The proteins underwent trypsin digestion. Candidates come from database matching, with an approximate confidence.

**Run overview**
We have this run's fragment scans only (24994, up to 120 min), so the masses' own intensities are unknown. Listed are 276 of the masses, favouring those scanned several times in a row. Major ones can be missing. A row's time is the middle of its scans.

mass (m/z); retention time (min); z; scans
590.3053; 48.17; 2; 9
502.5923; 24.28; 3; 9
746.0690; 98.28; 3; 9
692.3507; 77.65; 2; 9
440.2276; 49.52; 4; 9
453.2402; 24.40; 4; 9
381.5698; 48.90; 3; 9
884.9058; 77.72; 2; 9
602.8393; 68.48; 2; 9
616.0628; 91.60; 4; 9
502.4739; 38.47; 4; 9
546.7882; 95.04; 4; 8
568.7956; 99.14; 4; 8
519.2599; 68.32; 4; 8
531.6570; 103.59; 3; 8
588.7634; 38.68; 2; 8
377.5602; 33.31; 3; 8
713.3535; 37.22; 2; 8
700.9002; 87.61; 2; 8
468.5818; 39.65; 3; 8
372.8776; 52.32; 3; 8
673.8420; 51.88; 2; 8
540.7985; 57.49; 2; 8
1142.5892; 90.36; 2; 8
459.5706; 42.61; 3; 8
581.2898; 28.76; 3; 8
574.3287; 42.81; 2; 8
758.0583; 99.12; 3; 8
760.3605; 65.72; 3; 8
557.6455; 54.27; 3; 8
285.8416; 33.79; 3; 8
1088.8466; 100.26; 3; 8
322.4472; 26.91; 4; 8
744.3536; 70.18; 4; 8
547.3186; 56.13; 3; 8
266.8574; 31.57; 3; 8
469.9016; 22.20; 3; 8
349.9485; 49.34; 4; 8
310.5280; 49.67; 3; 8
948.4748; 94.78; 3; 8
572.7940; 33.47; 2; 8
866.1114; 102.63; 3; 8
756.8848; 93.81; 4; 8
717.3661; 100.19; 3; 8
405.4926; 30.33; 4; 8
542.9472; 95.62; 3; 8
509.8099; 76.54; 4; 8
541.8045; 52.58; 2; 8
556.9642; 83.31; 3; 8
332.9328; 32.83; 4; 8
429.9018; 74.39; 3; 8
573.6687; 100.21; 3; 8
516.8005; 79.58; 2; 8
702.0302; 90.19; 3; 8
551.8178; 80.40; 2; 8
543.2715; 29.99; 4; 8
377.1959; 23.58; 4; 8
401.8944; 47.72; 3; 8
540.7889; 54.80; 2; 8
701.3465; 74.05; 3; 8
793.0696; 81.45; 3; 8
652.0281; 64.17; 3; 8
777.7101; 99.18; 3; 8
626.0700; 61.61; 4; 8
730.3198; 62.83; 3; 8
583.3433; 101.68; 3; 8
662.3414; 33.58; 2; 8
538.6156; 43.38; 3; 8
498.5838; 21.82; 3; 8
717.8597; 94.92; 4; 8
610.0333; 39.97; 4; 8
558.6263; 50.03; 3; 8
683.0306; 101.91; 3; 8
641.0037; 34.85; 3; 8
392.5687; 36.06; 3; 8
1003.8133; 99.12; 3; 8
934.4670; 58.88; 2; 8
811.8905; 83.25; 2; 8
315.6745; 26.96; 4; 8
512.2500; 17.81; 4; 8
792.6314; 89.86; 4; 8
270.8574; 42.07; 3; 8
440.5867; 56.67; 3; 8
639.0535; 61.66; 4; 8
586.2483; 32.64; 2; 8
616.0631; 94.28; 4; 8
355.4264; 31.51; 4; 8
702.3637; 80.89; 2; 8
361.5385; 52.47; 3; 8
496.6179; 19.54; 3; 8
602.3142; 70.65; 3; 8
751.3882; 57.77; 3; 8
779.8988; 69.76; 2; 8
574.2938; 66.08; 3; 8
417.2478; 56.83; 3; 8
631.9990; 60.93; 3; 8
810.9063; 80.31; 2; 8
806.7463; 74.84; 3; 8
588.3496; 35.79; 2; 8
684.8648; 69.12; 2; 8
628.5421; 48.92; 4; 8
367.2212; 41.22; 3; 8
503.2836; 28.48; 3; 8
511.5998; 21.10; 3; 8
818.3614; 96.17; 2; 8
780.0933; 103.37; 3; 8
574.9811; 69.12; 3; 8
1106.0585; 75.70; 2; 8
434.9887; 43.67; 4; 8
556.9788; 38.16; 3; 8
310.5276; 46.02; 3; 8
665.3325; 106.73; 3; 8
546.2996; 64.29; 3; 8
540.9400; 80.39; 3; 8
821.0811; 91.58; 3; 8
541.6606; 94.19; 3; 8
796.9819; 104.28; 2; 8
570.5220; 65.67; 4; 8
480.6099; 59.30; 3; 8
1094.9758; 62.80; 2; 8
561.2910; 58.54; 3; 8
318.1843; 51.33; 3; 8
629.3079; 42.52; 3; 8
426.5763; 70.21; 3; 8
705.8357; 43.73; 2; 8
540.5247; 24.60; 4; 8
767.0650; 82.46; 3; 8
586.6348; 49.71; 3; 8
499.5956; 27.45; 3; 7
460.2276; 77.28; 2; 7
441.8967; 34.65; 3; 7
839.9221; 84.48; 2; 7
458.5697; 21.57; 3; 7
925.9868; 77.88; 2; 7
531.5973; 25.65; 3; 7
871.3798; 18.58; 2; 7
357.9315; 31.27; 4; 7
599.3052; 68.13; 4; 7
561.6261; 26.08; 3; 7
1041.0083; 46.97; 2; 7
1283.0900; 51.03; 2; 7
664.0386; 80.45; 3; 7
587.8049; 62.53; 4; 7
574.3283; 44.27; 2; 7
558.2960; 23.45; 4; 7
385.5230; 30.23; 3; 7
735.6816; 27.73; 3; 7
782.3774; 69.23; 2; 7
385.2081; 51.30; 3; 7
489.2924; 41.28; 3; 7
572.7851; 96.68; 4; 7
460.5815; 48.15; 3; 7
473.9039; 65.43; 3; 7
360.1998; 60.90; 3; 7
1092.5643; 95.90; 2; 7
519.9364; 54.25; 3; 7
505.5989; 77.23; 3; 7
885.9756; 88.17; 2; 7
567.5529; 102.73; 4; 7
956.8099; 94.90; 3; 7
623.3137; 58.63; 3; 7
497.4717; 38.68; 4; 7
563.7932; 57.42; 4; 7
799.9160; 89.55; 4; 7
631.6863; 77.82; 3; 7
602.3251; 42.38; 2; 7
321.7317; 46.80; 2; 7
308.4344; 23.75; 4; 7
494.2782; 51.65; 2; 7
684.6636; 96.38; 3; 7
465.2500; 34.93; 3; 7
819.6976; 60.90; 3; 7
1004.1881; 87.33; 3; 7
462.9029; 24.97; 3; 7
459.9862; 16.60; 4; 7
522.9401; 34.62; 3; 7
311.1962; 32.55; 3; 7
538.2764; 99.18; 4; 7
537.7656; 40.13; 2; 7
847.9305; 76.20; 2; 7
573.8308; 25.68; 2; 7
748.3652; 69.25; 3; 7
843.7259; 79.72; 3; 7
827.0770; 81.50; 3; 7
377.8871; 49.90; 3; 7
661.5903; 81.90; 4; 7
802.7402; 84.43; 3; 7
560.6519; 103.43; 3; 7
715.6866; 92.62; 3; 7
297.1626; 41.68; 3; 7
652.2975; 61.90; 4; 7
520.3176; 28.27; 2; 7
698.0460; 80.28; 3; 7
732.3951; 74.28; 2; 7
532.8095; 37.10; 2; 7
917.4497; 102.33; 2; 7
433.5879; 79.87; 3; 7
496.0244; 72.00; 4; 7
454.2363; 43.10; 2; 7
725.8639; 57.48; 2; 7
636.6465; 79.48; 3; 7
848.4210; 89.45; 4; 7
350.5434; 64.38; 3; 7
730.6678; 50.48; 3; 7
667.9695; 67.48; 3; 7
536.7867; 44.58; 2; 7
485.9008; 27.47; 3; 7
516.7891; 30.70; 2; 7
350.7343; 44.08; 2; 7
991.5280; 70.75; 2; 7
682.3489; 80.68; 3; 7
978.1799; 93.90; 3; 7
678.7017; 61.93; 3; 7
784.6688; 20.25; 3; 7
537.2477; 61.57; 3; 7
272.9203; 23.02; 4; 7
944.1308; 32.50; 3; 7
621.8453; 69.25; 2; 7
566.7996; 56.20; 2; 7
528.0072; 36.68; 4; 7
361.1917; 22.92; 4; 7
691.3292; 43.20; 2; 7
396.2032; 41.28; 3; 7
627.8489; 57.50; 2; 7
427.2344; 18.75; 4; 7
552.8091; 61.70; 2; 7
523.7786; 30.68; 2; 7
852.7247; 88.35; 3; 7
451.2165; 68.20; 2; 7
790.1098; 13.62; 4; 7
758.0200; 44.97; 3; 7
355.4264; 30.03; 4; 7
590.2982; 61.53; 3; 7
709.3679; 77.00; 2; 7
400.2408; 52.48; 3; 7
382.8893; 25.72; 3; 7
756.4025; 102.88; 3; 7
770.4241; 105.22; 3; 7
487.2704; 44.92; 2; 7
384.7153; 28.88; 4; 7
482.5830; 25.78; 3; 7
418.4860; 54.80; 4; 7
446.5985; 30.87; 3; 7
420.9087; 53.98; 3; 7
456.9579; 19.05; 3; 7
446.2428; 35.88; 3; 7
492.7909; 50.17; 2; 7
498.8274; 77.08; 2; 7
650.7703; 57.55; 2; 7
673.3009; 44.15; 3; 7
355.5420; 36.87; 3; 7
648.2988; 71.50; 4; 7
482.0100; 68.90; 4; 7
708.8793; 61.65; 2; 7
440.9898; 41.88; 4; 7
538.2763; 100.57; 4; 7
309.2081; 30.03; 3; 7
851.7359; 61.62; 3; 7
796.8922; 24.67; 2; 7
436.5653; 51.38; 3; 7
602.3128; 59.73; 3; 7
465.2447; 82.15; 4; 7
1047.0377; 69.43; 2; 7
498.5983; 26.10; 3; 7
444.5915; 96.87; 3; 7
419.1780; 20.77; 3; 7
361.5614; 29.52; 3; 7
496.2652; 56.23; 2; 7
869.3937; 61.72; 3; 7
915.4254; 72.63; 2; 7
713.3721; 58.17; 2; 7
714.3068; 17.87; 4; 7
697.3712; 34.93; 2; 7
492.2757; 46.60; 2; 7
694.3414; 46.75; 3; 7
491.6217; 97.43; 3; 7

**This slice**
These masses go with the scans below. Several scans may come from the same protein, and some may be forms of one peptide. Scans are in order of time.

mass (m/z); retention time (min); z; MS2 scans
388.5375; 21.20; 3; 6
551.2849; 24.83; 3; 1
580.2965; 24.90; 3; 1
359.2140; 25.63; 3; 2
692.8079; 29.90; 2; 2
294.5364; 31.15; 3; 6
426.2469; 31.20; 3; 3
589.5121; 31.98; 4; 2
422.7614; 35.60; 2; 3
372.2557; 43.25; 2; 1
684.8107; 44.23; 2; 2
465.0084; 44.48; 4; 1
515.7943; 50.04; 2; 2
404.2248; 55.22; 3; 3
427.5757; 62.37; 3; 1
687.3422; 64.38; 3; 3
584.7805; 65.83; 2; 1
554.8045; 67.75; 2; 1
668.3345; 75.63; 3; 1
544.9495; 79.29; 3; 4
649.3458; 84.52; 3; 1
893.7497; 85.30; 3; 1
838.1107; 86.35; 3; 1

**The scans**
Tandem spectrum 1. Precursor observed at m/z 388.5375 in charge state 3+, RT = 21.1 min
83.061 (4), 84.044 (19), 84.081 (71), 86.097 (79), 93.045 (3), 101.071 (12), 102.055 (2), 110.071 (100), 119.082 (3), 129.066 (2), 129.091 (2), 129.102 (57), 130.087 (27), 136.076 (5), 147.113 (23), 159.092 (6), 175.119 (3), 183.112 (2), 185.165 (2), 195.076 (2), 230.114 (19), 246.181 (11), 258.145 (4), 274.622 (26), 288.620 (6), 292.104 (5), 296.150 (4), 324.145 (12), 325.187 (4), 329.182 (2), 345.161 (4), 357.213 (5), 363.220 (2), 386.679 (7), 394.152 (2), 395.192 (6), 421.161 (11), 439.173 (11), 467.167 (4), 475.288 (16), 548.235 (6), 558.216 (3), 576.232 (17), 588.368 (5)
Best hit: HWDHLTQVK - 99%
Identified fragments:
ion	m/z
Imm-Q-NH3	84.04
Imm-K-NH3	84.08
Imm-L/I	86.10
Imm-Q	101.07
Imm-H	110.07
y1-H2O	129.10
y1-NH3	130.09
y1	147.11
Imm-W	159.09
int TQ	230.11
y2	246.18
b4 2+	288.62
a2	296.15
b2	324.15
int TQV	329.18
b5 2+	345.16
y3-NH3	357.21
y6 2+	363.22
b6-H2O 2+	386.68
b3-H2O	421.16
b3	439.17
y4	475.29
a4	548.24
b4-H2O	558.22
b4	576.23
y5	588.37

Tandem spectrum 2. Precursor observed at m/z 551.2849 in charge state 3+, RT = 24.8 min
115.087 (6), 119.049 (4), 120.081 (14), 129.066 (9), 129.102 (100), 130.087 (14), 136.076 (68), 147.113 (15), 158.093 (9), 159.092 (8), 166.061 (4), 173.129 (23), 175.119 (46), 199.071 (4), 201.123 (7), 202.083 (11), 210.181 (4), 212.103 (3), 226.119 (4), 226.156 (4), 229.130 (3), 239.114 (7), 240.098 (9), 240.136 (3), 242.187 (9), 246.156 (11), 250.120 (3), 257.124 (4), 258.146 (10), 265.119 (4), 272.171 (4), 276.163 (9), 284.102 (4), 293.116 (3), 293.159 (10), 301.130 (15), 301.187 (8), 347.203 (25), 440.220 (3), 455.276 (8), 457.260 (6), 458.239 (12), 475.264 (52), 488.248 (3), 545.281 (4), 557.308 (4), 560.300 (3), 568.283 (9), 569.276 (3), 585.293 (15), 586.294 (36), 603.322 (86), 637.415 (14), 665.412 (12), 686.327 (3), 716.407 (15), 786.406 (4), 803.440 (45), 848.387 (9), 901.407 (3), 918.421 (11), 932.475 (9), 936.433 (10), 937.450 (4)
Best hit: LKNSNYESIQQTAR - 98%
Identified fragments:
ion	m/z
Imm-Y	136.08
y1-NH3	158.09
int SI-CO	173.13
y1	175.12
int SI	201.12
int NS	202.08
y2-NH3	229.13
b2	242.19
y2	246.16
int QQ	257.12
y5-H2O 2+	293.16
y3	347.20
y4-NH3	458.24
y4	475.26
prec-H2O 3+	545.28
b5	557.31
y5-NH3	586.29
y5	603.32
y6	716.41
y7-NH3	786.41
y7	803.44
b8-H2O	918.42
y8	932.48
b8	936.43

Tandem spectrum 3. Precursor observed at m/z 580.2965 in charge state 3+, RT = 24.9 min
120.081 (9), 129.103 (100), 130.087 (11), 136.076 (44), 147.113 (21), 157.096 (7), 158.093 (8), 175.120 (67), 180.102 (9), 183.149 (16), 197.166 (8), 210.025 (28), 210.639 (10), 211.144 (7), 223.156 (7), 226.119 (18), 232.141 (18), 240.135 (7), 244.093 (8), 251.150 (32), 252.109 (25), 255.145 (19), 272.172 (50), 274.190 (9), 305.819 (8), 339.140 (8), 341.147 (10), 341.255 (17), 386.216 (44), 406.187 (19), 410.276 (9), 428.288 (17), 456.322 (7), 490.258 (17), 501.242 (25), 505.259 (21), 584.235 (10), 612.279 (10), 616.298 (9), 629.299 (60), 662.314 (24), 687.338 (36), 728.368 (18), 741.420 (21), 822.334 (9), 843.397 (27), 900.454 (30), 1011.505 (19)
Best hit: KVLSPQDQDVQDNPR - 99%
Identified fragments:
ion	m/z
y1-NH3	158.09
y1	175.12
b2-NH3	211.14
y2-NH3	255.15
y2	272.17
int PQD	341.15
b3	341.26
y3	386.22
b4-H2O	410.28
b4	428.29
y4	501.24
int PQDQD	584.24
y5-NH3	612.28
y5	629.30
y6	728.37
y7	843.40
b9	1011.51

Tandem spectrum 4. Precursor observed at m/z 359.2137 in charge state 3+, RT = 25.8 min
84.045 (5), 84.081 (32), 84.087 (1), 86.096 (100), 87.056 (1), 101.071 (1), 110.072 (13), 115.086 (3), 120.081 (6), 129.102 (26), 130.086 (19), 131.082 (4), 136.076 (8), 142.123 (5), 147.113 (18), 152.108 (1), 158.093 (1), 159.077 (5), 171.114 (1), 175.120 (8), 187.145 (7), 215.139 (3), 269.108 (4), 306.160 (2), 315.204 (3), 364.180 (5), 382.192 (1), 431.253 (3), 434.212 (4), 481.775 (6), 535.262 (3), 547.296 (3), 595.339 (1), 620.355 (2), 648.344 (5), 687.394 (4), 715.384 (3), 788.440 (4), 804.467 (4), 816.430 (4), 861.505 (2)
Best hit: ITGGYRLPAK - 99%
Identified fragments:
ion	m/z
Imm-K-NH3	84.08
Imm-L/I	86.10
y1-H2O	129.10
y1-NH3	130.09
int TG-CO	131.08
Imm-Y	136.08
y1	147.11
int TG	159.08
a2	187.15
b2	215.14
y3	315.20
y8 2+	431.25
int GGYR	434.21
y9 2+	481.78
a6	620.36
b6	648.34
y7	804.47
y8	861.51

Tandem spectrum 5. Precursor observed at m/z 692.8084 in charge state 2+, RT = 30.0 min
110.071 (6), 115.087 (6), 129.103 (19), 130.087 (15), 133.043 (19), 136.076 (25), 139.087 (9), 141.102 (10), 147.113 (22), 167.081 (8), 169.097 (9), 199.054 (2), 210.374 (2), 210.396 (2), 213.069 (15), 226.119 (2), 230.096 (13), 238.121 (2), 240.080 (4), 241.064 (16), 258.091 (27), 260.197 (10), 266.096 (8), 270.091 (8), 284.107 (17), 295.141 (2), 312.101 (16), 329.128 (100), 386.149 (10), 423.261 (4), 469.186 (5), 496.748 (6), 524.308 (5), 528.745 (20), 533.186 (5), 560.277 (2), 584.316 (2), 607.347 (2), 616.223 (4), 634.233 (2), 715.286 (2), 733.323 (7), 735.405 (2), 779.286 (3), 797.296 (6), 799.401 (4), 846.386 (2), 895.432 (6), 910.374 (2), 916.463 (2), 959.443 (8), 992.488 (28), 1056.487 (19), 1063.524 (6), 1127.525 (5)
Best hit: C(+57.02)PAPC(+57.02)QM(+15.99)TYIK - 99%
Identified fragments:
ion	m/z
y1-H2O	129.10
y1-NH3	130.09
a1	133.04
Imm-Y	136.08
int PA-CO	141.10
y1	147.11
int PA	169.10
a2	230.10
b2-H2O	240.08
b2	258.09
y2	260.20
b3	329.13
int PC(+57.02)Q	386.15
y3	423.26
y8-CH4SO 2+	496.75
y4	524.31
y8 2+	528.75
int PC(+57.02)QM(+15.99)	533.19
y5-CH4SO	607.35
int PC(+57.02)QM(+15.99)T	634.23
y6-CH4SO	735.41
int PC(+57.02)QM(+15.99)TY	797.30
y6	799.40
y7-CH4SO	895.43
y7	959.44
y8-CH4SO	992.49
y8	1056.49
y9-CH4SO	1063.52
y9	1127.53

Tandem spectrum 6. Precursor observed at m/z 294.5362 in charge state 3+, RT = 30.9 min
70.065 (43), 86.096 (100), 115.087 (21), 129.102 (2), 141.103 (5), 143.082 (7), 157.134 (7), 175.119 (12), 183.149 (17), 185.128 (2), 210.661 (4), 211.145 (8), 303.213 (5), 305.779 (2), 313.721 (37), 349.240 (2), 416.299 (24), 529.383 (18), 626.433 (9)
Best hit: LAAPLLKR - 99%
Identified fragments:
ion	m/z
Imm-P	70.07
Imm-L/I	86.10
int AA-CO	115.09
int AA	143.08
a2	157.13
y1	175.12
int PL-CO	183.15
b2	185.13
int PL	211.15
y2	303.21
y5 2+	313.72
y6 2+	349.24
y3	416.30
y4	529.38
y5	626.43

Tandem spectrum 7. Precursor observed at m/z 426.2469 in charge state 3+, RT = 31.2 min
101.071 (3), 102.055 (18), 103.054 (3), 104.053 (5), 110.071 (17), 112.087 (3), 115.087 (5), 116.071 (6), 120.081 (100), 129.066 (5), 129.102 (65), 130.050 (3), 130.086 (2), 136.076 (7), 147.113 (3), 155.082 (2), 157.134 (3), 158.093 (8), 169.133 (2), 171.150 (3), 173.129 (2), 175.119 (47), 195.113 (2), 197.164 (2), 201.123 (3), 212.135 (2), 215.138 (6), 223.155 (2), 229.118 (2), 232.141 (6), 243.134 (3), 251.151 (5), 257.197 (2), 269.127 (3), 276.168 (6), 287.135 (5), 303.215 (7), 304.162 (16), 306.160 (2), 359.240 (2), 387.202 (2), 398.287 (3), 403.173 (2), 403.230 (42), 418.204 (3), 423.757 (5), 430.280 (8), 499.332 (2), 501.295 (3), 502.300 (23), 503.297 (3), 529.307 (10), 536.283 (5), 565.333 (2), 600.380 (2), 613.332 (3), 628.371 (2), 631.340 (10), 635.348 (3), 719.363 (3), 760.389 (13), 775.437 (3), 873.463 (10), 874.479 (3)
Best hit: FKKIEEVVER - 99%
Identified fragments:
ion	m/z
Imm-E	102.06
Imm-R-NH3	112.09
Imm-F	120.08
y1-NH3	158.09
y1	175.12
int EV-CO	201.12
int IE-CO	215.14
int EV	229.12
int IE	243.13
int KK	257.20
b2	276.17
y2-NH3	287.14
y2	304.16
y3	403.23
y4	502.30
y9 2+	565.33
y5-H2O	613.33
y5	631.34
y6	760.39
b6	775.44
y7	873.46

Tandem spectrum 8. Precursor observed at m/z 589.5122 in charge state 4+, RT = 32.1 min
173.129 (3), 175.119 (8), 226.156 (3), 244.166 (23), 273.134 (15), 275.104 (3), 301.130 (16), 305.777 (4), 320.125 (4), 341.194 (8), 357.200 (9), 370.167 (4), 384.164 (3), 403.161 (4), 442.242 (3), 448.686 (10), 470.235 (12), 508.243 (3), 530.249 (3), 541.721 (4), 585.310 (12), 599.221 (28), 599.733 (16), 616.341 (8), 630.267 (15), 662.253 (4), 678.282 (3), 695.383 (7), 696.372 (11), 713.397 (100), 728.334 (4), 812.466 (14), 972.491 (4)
Best hit: HYNTNHEADDWC(+57.02)VPSREPK - 99%
Identified fragments:
ion	m/z
y2-H2O	226.16
y2	244.17
a2	273.13
b2	301.13
int PSR	341.19
y6 2+	357.20
b6 2+	384.16
b7 2+	448.69
int PSRE	470.24
y13 3+	530.25
b9 2+	541.72
b10 2+	599.22
y5	616.34
b5	630.27
y6-H2O	695.38
y6-NH3	696.37
y6	713.40
y7	812.47
y8	972.49

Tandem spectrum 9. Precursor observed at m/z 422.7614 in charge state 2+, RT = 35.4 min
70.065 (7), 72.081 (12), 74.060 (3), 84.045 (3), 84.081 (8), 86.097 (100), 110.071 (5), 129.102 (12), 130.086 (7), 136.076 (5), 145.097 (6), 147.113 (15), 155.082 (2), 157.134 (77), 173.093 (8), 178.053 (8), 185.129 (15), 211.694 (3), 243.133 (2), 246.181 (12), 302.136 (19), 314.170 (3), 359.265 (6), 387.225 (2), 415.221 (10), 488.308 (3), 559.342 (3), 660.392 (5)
Best hit: ALTAEIVK - 99%
Identified fragments:
ion	m/z
Imm-V	72.08
Imm-T	74.06
Imm-E-H2O	84.05
Imm-K-NH3	84.08
Imm-L/I	86.10
y1-H2O	129.10
y1-NH3	130.09
int TA-CO	145.10
y1	147.11
int TA-H2O	155.08
a2	157.13
int TA	173.09
b2	185.13
int EI	243.13
y2	246.18
int TAE	302.14
int AEI	314.17
y3	359.27
int LTAE	415.22
y4	488.31
y5	559.34
y6	660.39

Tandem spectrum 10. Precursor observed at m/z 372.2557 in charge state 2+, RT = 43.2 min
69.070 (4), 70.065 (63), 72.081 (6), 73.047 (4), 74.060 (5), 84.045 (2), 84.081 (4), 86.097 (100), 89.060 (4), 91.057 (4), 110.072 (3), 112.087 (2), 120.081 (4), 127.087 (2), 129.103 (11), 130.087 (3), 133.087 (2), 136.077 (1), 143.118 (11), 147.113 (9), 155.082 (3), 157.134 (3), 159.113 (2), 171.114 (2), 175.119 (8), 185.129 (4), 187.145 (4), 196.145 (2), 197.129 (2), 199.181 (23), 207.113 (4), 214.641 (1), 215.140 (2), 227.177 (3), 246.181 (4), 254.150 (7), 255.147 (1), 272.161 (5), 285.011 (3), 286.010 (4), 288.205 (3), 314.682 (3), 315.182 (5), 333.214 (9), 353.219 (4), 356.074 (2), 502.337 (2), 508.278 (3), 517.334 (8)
Best hit: IIALSVK - 85%; else anything else - 15%
Identified fragments:
ion	m/z
Imm-V	72.08
Imm-K-NH3	84.08
Imm-L/I	86.10
y1-H2O	129.10
y1-NH3	130.09
y1	147.11
int IA-CO	157.13
int IA	185.13
a2	199.18
y4-NH3 2+	215.14
b2	227.18
y2	246.18
int ALS-H2O	254.15
int ALS	272.16
y3	333.21
y5	517.33

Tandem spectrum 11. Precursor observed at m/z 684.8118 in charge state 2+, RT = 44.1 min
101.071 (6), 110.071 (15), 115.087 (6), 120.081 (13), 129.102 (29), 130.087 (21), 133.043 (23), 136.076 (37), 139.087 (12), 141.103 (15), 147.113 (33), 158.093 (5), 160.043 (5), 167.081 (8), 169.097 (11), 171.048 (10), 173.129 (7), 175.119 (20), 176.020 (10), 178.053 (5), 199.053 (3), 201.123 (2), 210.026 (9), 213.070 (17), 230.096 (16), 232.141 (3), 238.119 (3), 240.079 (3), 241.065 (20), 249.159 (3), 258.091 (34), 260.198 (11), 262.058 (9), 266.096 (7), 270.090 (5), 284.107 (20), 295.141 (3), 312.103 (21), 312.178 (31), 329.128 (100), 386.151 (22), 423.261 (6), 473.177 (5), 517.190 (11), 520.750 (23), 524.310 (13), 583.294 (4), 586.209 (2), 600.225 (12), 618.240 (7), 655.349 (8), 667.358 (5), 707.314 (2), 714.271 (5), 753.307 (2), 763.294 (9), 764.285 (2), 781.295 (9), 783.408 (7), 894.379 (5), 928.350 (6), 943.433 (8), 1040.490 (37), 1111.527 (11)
Against scan 5, this peptide measures about 15.99 Da lighter. The peaks in common include scan 5's b2, b3, y1, y2, y3 and y4. Moved by the same mass, divided by the ion's charge: that scan's y6 to 783.41, y7 to 943.43, y8 to 1040.49, y8 2+ to 520.75, y9 to 1111.53.
Best hit: C(+57.02)PAPC(+57.02)QMTYIK - 99%
Identified fragments:
ion	m/z
Imm-Q	101.07
y1-H2O	129.10
y1-NH3	130.09
a1	133.04
Imm-Y	136.08
int PA-CO	141.10
y1	147.11
int PA	169.10
a2	230.10
b2-H2O	240.08
b2	258.09
y2	260.20
b3	329.13
int PC(+57.02)Q	386.15
y3	423.26
int PC(+57.02)QM	517.19
y8 2+	520.75
y4	524.31
b5	586.21
int PC(+57.02)QMT	618.24
y5	655.35
b6	714.27
y6	783.41
b8-H2O	928.35
y7	943.43
y8	1040.49
y9	1111.53

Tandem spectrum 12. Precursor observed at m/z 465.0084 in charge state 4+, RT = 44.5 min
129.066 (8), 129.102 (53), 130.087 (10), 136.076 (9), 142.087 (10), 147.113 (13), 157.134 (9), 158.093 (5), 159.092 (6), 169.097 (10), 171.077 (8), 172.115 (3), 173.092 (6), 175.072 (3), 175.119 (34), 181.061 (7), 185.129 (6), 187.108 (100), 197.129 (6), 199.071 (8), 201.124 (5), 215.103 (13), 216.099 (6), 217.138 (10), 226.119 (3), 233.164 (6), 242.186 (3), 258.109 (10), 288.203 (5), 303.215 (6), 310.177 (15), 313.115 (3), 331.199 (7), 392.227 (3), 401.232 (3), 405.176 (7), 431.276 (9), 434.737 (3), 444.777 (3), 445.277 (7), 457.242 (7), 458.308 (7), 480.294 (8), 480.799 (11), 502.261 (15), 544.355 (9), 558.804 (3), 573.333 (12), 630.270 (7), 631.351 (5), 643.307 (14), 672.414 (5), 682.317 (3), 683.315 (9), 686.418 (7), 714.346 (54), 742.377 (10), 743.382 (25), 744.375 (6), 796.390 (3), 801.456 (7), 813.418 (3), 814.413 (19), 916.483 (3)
Best hit: LKEELQLSDEQLQKR - 90%
Identified fragments:
ion	m/z
y1-NH3	158.09
y1	175.12
b2	242.19
y2	303.22
y6-H2O 2+	392.23
y6 2+	401.23
y3	431.28
y8 2+	502.26
y4	544.36
y9 2+	558.80
y5	672.41
y6	801.46
y7	916.48

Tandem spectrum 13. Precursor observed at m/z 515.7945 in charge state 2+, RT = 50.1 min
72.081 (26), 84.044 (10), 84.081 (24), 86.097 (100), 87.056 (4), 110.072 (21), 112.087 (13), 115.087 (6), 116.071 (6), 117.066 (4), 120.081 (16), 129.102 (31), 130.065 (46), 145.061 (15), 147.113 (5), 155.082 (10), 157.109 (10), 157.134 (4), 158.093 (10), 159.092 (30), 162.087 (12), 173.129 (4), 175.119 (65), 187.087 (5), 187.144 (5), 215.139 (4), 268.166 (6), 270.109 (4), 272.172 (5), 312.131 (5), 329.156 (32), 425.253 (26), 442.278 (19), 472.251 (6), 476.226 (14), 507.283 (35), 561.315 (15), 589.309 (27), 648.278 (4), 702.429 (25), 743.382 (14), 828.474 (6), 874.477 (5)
Best hit: RGDFIPGLR - 99%
Identified fragments:
ion	m/z
Imm-L/I	86.10
Imm-R-NH3	112.09
Imm-F	120.08
int PG	155.08
y1-H2O	157.11
y1-NH3	158.09
y1	175.12
int IPG	268.17
b3-NH3	312.13
b3	329.16
y4-NH3	425.25
y4	442.28
b4	476.23
prec-NH3 2+	507.28
a5	561.32
b5	589.31
y6	702.43
b7	743.38
y8	874.48

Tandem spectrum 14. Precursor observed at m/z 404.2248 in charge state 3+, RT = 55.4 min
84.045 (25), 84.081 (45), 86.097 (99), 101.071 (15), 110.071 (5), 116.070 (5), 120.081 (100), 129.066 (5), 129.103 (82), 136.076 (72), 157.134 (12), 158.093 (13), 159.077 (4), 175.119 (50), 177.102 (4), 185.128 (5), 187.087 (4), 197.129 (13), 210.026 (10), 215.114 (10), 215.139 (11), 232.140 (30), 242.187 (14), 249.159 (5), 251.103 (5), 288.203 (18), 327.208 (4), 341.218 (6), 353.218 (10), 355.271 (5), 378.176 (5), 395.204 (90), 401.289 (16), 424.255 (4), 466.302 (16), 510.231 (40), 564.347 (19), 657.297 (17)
Best hit: LKLAQFDYGR - 98%
Identified fragments:
ion	m/z
Imm-Q-NH3	84.05
Imm-K-NH3	84.08
Imm-L/I	86.10
Imm-Q	101.07
Imm-F	120.08
Imm-Y	136.08
int LA-CO	157.13
y1-NH3	158.09
y1	175.12
int LA	185.13
y2-NH3	215.11
y2	232.14
b2	242.19
b3	355.27
y3-NH3	378.18
y3	395.20
y4	510.23
y5	657.30

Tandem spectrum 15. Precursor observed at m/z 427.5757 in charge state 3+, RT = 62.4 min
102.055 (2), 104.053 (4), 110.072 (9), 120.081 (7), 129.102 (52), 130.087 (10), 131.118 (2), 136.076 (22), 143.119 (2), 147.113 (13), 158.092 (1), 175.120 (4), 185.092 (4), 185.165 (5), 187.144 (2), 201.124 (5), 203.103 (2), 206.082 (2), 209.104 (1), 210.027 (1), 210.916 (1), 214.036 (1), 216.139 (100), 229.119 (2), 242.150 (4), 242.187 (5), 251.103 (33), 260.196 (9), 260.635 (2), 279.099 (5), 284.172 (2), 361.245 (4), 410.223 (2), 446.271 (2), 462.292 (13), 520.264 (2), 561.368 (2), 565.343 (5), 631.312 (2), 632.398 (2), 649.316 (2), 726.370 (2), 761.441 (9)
Best hit: DYLKEAVTTLK - 99%
Identified fragments:
ion	m/z
Imm-E	102.06
y1-H2O	129.10
y1-NH3	130.09
Imm-Y	136.08
y1	147.11
y2-H2O	242.19
a2	251.10
y2	260.20
b2	279.10
y3	361.25
b7 2+	410.22
y4	462.29
y5	561.37
b5-H2O	631.31
y6	632.40
b5	649.32
y7	761.44

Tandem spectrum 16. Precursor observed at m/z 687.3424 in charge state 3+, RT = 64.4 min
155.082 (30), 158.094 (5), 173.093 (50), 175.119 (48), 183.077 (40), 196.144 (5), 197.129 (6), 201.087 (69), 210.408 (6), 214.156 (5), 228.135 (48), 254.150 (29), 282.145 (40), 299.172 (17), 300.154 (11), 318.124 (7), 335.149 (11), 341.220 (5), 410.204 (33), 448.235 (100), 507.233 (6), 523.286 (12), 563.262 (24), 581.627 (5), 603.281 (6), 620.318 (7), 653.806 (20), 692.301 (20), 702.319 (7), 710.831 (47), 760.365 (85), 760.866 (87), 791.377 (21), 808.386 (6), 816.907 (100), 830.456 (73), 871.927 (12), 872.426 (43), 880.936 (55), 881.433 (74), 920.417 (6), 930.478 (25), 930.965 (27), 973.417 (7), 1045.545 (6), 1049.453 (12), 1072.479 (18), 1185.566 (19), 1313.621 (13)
Best hit: EAVQLVNTREEVEDLC(+57.02)R - 99%
Identified fragments:
ion	m/z
y1-NH3	158.09
a2	173.09
y1	175.12
b2-H2O	183.08
b2	201.09
int VQ	228.14
b3-H2O	282.15
int AVQ	299.17
b3	300.15
y2-NH3	318.12
y2	335.15
int VQL	341.22
b4-H2O	410.20
y3	448.24
b5-H2O	523.29
y4	563.26
y9 2+	603.28
y10 2+	653.81
y5	692.30
y11-NH3 2+	702.32
y11 2+	710.83
y12 2+	760.37
y12 2+ isotope	760.87
y6	791.38
y13-NH3 2+	808.39
y13 2+	816.91
y14-H2O 2+	871.93
y14-NH3 2+	872.43
y14 2+	880.94
y14 2+ isotope	881.43
y7	920.42
y15 2+	930.48
y8	1049.45

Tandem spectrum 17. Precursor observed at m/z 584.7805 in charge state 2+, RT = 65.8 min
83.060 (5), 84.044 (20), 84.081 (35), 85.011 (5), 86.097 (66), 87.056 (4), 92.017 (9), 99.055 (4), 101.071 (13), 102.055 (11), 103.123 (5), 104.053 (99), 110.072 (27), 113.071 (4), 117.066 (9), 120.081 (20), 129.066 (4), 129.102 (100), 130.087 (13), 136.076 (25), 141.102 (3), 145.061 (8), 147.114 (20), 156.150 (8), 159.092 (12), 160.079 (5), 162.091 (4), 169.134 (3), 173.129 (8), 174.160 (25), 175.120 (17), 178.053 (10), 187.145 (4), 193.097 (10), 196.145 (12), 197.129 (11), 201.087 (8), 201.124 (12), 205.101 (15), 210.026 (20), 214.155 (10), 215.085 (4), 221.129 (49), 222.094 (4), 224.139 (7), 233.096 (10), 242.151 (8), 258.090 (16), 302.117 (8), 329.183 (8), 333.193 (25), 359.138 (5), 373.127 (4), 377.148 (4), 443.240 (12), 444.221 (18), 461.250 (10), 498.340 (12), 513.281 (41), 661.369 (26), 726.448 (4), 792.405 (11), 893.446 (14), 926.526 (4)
Best hit: GSMTMSIQWK - 99%
Identified fragments:
ion	m/z
Imm-Q-NH3	84.04
Imm-K-NH3	84.08
Imm-L/I	86.10
Imm-Q	101.07
Imm-M	104.05
a2	117.07
y1-H2O	129.10
y1-NH3	130.09
b2	145.06
y1	147.11
Imm-W	159.09
b3-H2O	258.09
int SIQ	329.18
y2	333.19
b4-H2O	359.14
b4	377.15
y3-H2O	443.24
y3-NH3	444.22
y3	461.25
y5	661.37
y6	792.41
y7	893.45

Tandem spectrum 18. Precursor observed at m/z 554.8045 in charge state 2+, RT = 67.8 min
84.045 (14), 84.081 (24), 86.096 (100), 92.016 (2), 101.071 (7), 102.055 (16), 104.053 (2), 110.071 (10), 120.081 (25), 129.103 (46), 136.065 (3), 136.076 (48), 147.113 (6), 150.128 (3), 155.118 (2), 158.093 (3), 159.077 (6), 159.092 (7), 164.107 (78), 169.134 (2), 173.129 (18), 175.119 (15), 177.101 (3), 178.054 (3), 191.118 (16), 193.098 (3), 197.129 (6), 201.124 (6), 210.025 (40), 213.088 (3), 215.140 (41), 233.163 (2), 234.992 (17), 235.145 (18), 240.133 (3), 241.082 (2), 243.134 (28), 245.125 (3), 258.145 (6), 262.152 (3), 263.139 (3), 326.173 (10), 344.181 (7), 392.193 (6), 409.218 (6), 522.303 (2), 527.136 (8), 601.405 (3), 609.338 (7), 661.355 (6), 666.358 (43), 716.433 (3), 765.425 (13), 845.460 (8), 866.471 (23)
Best hit: LETVGSIFSR - 99%
Identified fragments:
ion	m/z
Imm-E-H2O	84.05
Imm-L/I	86.10
Imm-E	102.06
Imm-F	120.08
y1-NH3	158.09
int TV-CO	173.13
y1	175.12
int TV	201.12
a2	215.14
int TVG-H2O	240.13
b2	243.13
y2-NH3	245.13
int TVG	258.15
y2	262.15
b3-H2O	326.17
b3	344.18
y3-NH3	392.19
y3	409.22
y4	522.30
y5	609.34
y6	666.36
y7	765.43
y8	866.47

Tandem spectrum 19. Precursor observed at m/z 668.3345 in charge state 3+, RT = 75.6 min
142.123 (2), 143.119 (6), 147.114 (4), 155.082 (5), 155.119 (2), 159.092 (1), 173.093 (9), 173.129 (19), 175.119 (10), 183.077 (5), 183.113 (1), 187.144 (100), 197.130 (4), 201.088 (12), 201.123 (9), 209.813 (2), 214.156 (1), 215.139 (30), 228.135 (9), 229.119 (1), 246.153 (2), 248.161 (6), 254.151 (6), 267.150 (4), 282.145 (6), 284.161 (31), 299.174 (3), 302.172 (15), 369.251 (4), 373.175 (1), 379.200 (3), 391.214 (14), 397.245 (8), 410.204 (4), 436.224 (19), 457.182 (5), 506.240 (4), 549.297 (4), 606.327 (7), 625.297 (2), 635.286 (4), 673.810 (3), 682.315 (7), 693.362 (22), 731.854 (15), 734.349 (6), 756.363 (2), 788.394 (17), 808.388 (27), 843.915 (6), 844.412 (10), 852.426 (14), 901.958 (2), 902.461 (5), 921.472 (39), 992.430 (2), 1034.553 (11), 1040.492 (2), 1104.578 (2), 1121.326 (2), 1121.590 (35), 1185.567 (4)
Compared with scan 16, the neutral mass is about 57.02 Da lighter. Shared peaks include scan 16's b2 and y1. Moved by the same mass: that scan's y3 to 391.21, y4 to 506.24, y5 to 635.29, y6 to 734.35, y8 to 992.43.
Best hit: EAVQLVNTREEVEDLCR - 99%
Identified fragments:
ion	m/z
a2	173.09
y1	175.12
b2-H2O	183.08
b2	201.09
b3-H2O	282.15
int AVQ	299.17
y3	391.21
b4-H2O	410.20
y4	506.24
y10 2+	625.30
y5	635.29
y11-NH3 2+	673.81
y11 2+	682.32
y12 2+	731.85
y6	734.35
y13 2+	788.39
y14-NH3 2+	843.92
y14-NH3 2+ isotope	844.41
y14 2+	852.43
y15 2+	901.96
y8	992.43

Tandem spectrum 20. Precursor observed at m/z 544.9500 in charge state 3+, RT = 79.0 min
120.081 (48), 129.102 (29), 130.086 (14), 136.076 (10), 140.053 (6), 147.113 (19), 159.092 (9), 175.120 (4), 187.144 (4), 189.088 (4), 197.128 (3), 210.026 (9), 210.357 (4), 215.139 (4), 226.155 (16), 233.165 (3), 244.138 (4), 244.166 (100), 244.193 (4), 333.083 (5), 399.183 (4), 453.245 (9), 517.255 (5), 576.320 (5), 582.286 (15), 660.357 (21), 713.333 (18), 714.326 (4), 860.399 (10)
Best hit: TTIHEMFLSTLDPK - 98%
Identified fragments:
ion	m/z
Imm-F	120.08
y1-H2O	129.10
y1-NH3	130.09
y1	147.11
int TI-CO	187.14
int ST	189.09
int TI-H2O	197.13
int TI	215.14
y2-H2O	226.16
y2	244.17
b4	453.25
b5	582.29
y6	660.36
b6	713.33
b7	860.40

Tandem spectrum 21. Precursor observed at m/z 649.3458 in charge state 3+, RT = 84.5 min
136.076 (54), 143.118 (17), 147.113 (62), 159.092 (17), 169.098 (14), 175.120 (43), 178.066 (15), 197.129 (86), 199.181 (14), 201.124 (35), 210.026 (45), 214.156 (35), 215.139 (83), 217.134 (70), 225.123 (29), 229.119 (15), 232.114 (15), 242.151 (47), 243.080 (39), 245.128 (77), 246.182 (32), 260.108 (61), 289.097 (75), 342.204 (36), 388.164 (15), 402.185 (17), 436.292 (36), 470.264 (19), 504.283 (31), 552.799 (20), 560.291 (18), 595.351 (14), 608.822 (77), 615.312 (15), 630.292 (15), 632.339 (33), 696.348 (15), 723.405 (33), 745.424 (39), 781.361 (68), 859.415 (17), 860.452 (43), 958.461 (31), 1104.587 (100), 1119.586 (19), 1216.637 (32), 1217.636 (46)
Best hit: VC(+57.02)QILDIPFHQVSYVK - 99%
Identified fragments:
ion	m/z
Imm-Y	136.08
y1	147.11
a2	232.11
y2	246.18
b2	260.11
int ILD	342.20
b3	388.16
int QILD	470.26
y9 2+	552.80
y5	595.35
int PFHQVS	696.35
y6	723.41
y7	860.45
y9	1104.59

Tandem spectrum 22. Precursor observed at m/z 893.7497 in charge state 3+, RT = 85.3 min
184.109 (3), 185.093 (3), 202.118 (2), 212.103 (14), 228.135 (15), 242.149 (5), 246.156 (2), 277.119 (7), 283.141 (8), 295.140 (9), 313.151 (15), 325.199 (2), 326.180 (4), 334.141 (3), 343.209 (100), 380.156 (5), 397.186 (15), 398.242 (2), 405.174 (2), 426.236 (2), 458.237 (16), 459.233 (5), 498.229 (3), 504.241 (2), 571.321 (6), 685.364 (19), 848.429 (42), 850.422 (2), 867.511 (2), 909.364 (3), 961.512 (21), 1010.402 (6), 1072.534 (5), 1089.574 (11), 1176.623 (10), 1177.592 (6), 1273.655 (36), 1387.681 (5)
Best hit: GAVFEGC(+57.02)GMTPNANPSQIYNIDPAR - 99%
Identified fragments:
ion	m/z
int PN-CO	184.11
int PS	185.09
int PN	212.10
b3	228.14
int QI	242.15
y2	246.16
int FE	277.12
int PNA	283.14
int TPN-H2O	295.14
int TPN	313.15
y3-H2O	325.20
y3-NH3	326.18
int FEG	334.14
y3	343.21
int PNAN	397.19
int PSQI	426.24
y4	458.24
b5	504.24
y5	571.32
y6	685.36
y7	848.43
b9	909.36
y8	961.51
b10	1010.40
y9-NH3	1072.53
y9	1089.57
y11	1273.66

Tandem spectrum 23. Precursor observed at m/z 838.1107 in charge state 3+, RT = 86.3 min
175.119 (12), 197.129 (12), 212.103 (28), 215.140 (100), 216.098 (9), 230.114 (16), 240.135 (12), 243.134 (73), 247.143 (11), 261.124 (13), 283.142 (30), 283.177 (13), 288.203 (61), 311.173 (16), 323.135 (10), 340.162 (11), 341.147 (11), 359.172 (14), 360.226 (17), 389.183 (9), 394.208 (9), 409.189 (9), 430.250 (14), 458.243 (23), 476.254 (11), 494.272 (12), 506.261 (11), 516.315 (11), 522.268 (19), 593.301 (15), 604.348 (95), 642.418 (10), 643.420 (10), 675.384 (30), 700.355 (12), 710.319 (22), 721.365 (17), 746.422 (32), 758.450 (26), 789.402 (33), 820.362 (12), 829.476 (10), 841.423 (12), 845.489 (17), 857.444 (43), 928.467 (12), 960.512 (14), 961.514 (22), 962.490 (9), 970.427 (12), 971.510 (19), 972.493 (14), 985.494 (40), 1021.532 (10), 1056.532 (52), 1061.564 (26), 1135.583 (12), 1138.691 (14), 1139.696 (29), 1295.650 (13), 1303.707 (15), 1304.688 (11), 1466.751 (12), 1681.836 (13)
Best hit: LEAGTVFINTYNKTDVAAPFGGVK - 99%
Identified fragments:
ion	m/z
int AGT-H2O	212.10
a2	215.14
int AGT	230.11
int AAP	240.14
b2	243.13
int PFGG	359.17
y4	360.23
int PFGGV	458.24
int FINT	476.25
y6	604.35
y7	675.38
b7-H2O	700.36
y8	746.42
y16 2+	841.42
y9	845.49
b9-NH3	928.47
y10	960.51
y18-H2O 2+	962.49
y18 2+	971.51
y11	1061.56
y22 2+	1135.58
y13	1303.71
y14	1466.75
y16	1681.84

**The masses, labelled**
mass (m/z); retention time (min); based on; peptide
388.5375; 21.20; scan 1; HWDHLTQVK
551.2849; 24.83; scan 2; LKNSNYESIQQTAR
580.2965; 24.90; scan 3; KVLSPQDQDVQDNPR
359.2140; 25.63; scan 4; ITGGYRLPAK
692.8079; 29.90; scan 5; C(+57.02)PAPC(+57.02)QM(+15.99)TYIK
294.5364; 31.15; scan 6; LAAPLLKR
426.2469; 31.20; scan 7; FKKIEEVVER
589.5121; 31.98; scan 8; HYNTNHEADDWC(+57.02)VPSREPK
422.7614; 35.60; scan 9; ALTAEIVK
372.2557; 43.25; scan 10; IIALSVK
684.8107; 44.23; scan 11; C(+57.02)PAPC(+57.02)QMTYIK
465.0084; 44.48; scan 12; LKEELQLSDEQLQKR
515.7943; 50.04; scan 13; RGDFIPGLR
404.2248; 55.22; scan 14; LKLAQFDYGR
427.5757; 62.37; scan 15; DYLKEAVTTLK
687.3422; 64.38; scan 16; EAVQLVNTREEVEDLC(+57.02)R
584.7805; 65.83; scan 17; GSMTMSIQWK
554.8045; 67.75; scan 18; LETVGSIFSR
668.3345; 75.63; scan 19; EAVQLVNTREEVEDLCR
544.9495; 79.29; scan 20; TTIHEMFLSTLDPK
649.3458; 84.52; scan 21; VC(+57.02)QILDIPFHQVSYVK
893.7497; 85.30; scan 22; GAVFEGC(+57.02)GMTPNANPSQIYNIDPAR
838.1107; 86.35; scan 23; LEAGTVFINTYNKTDVAAPFGGVK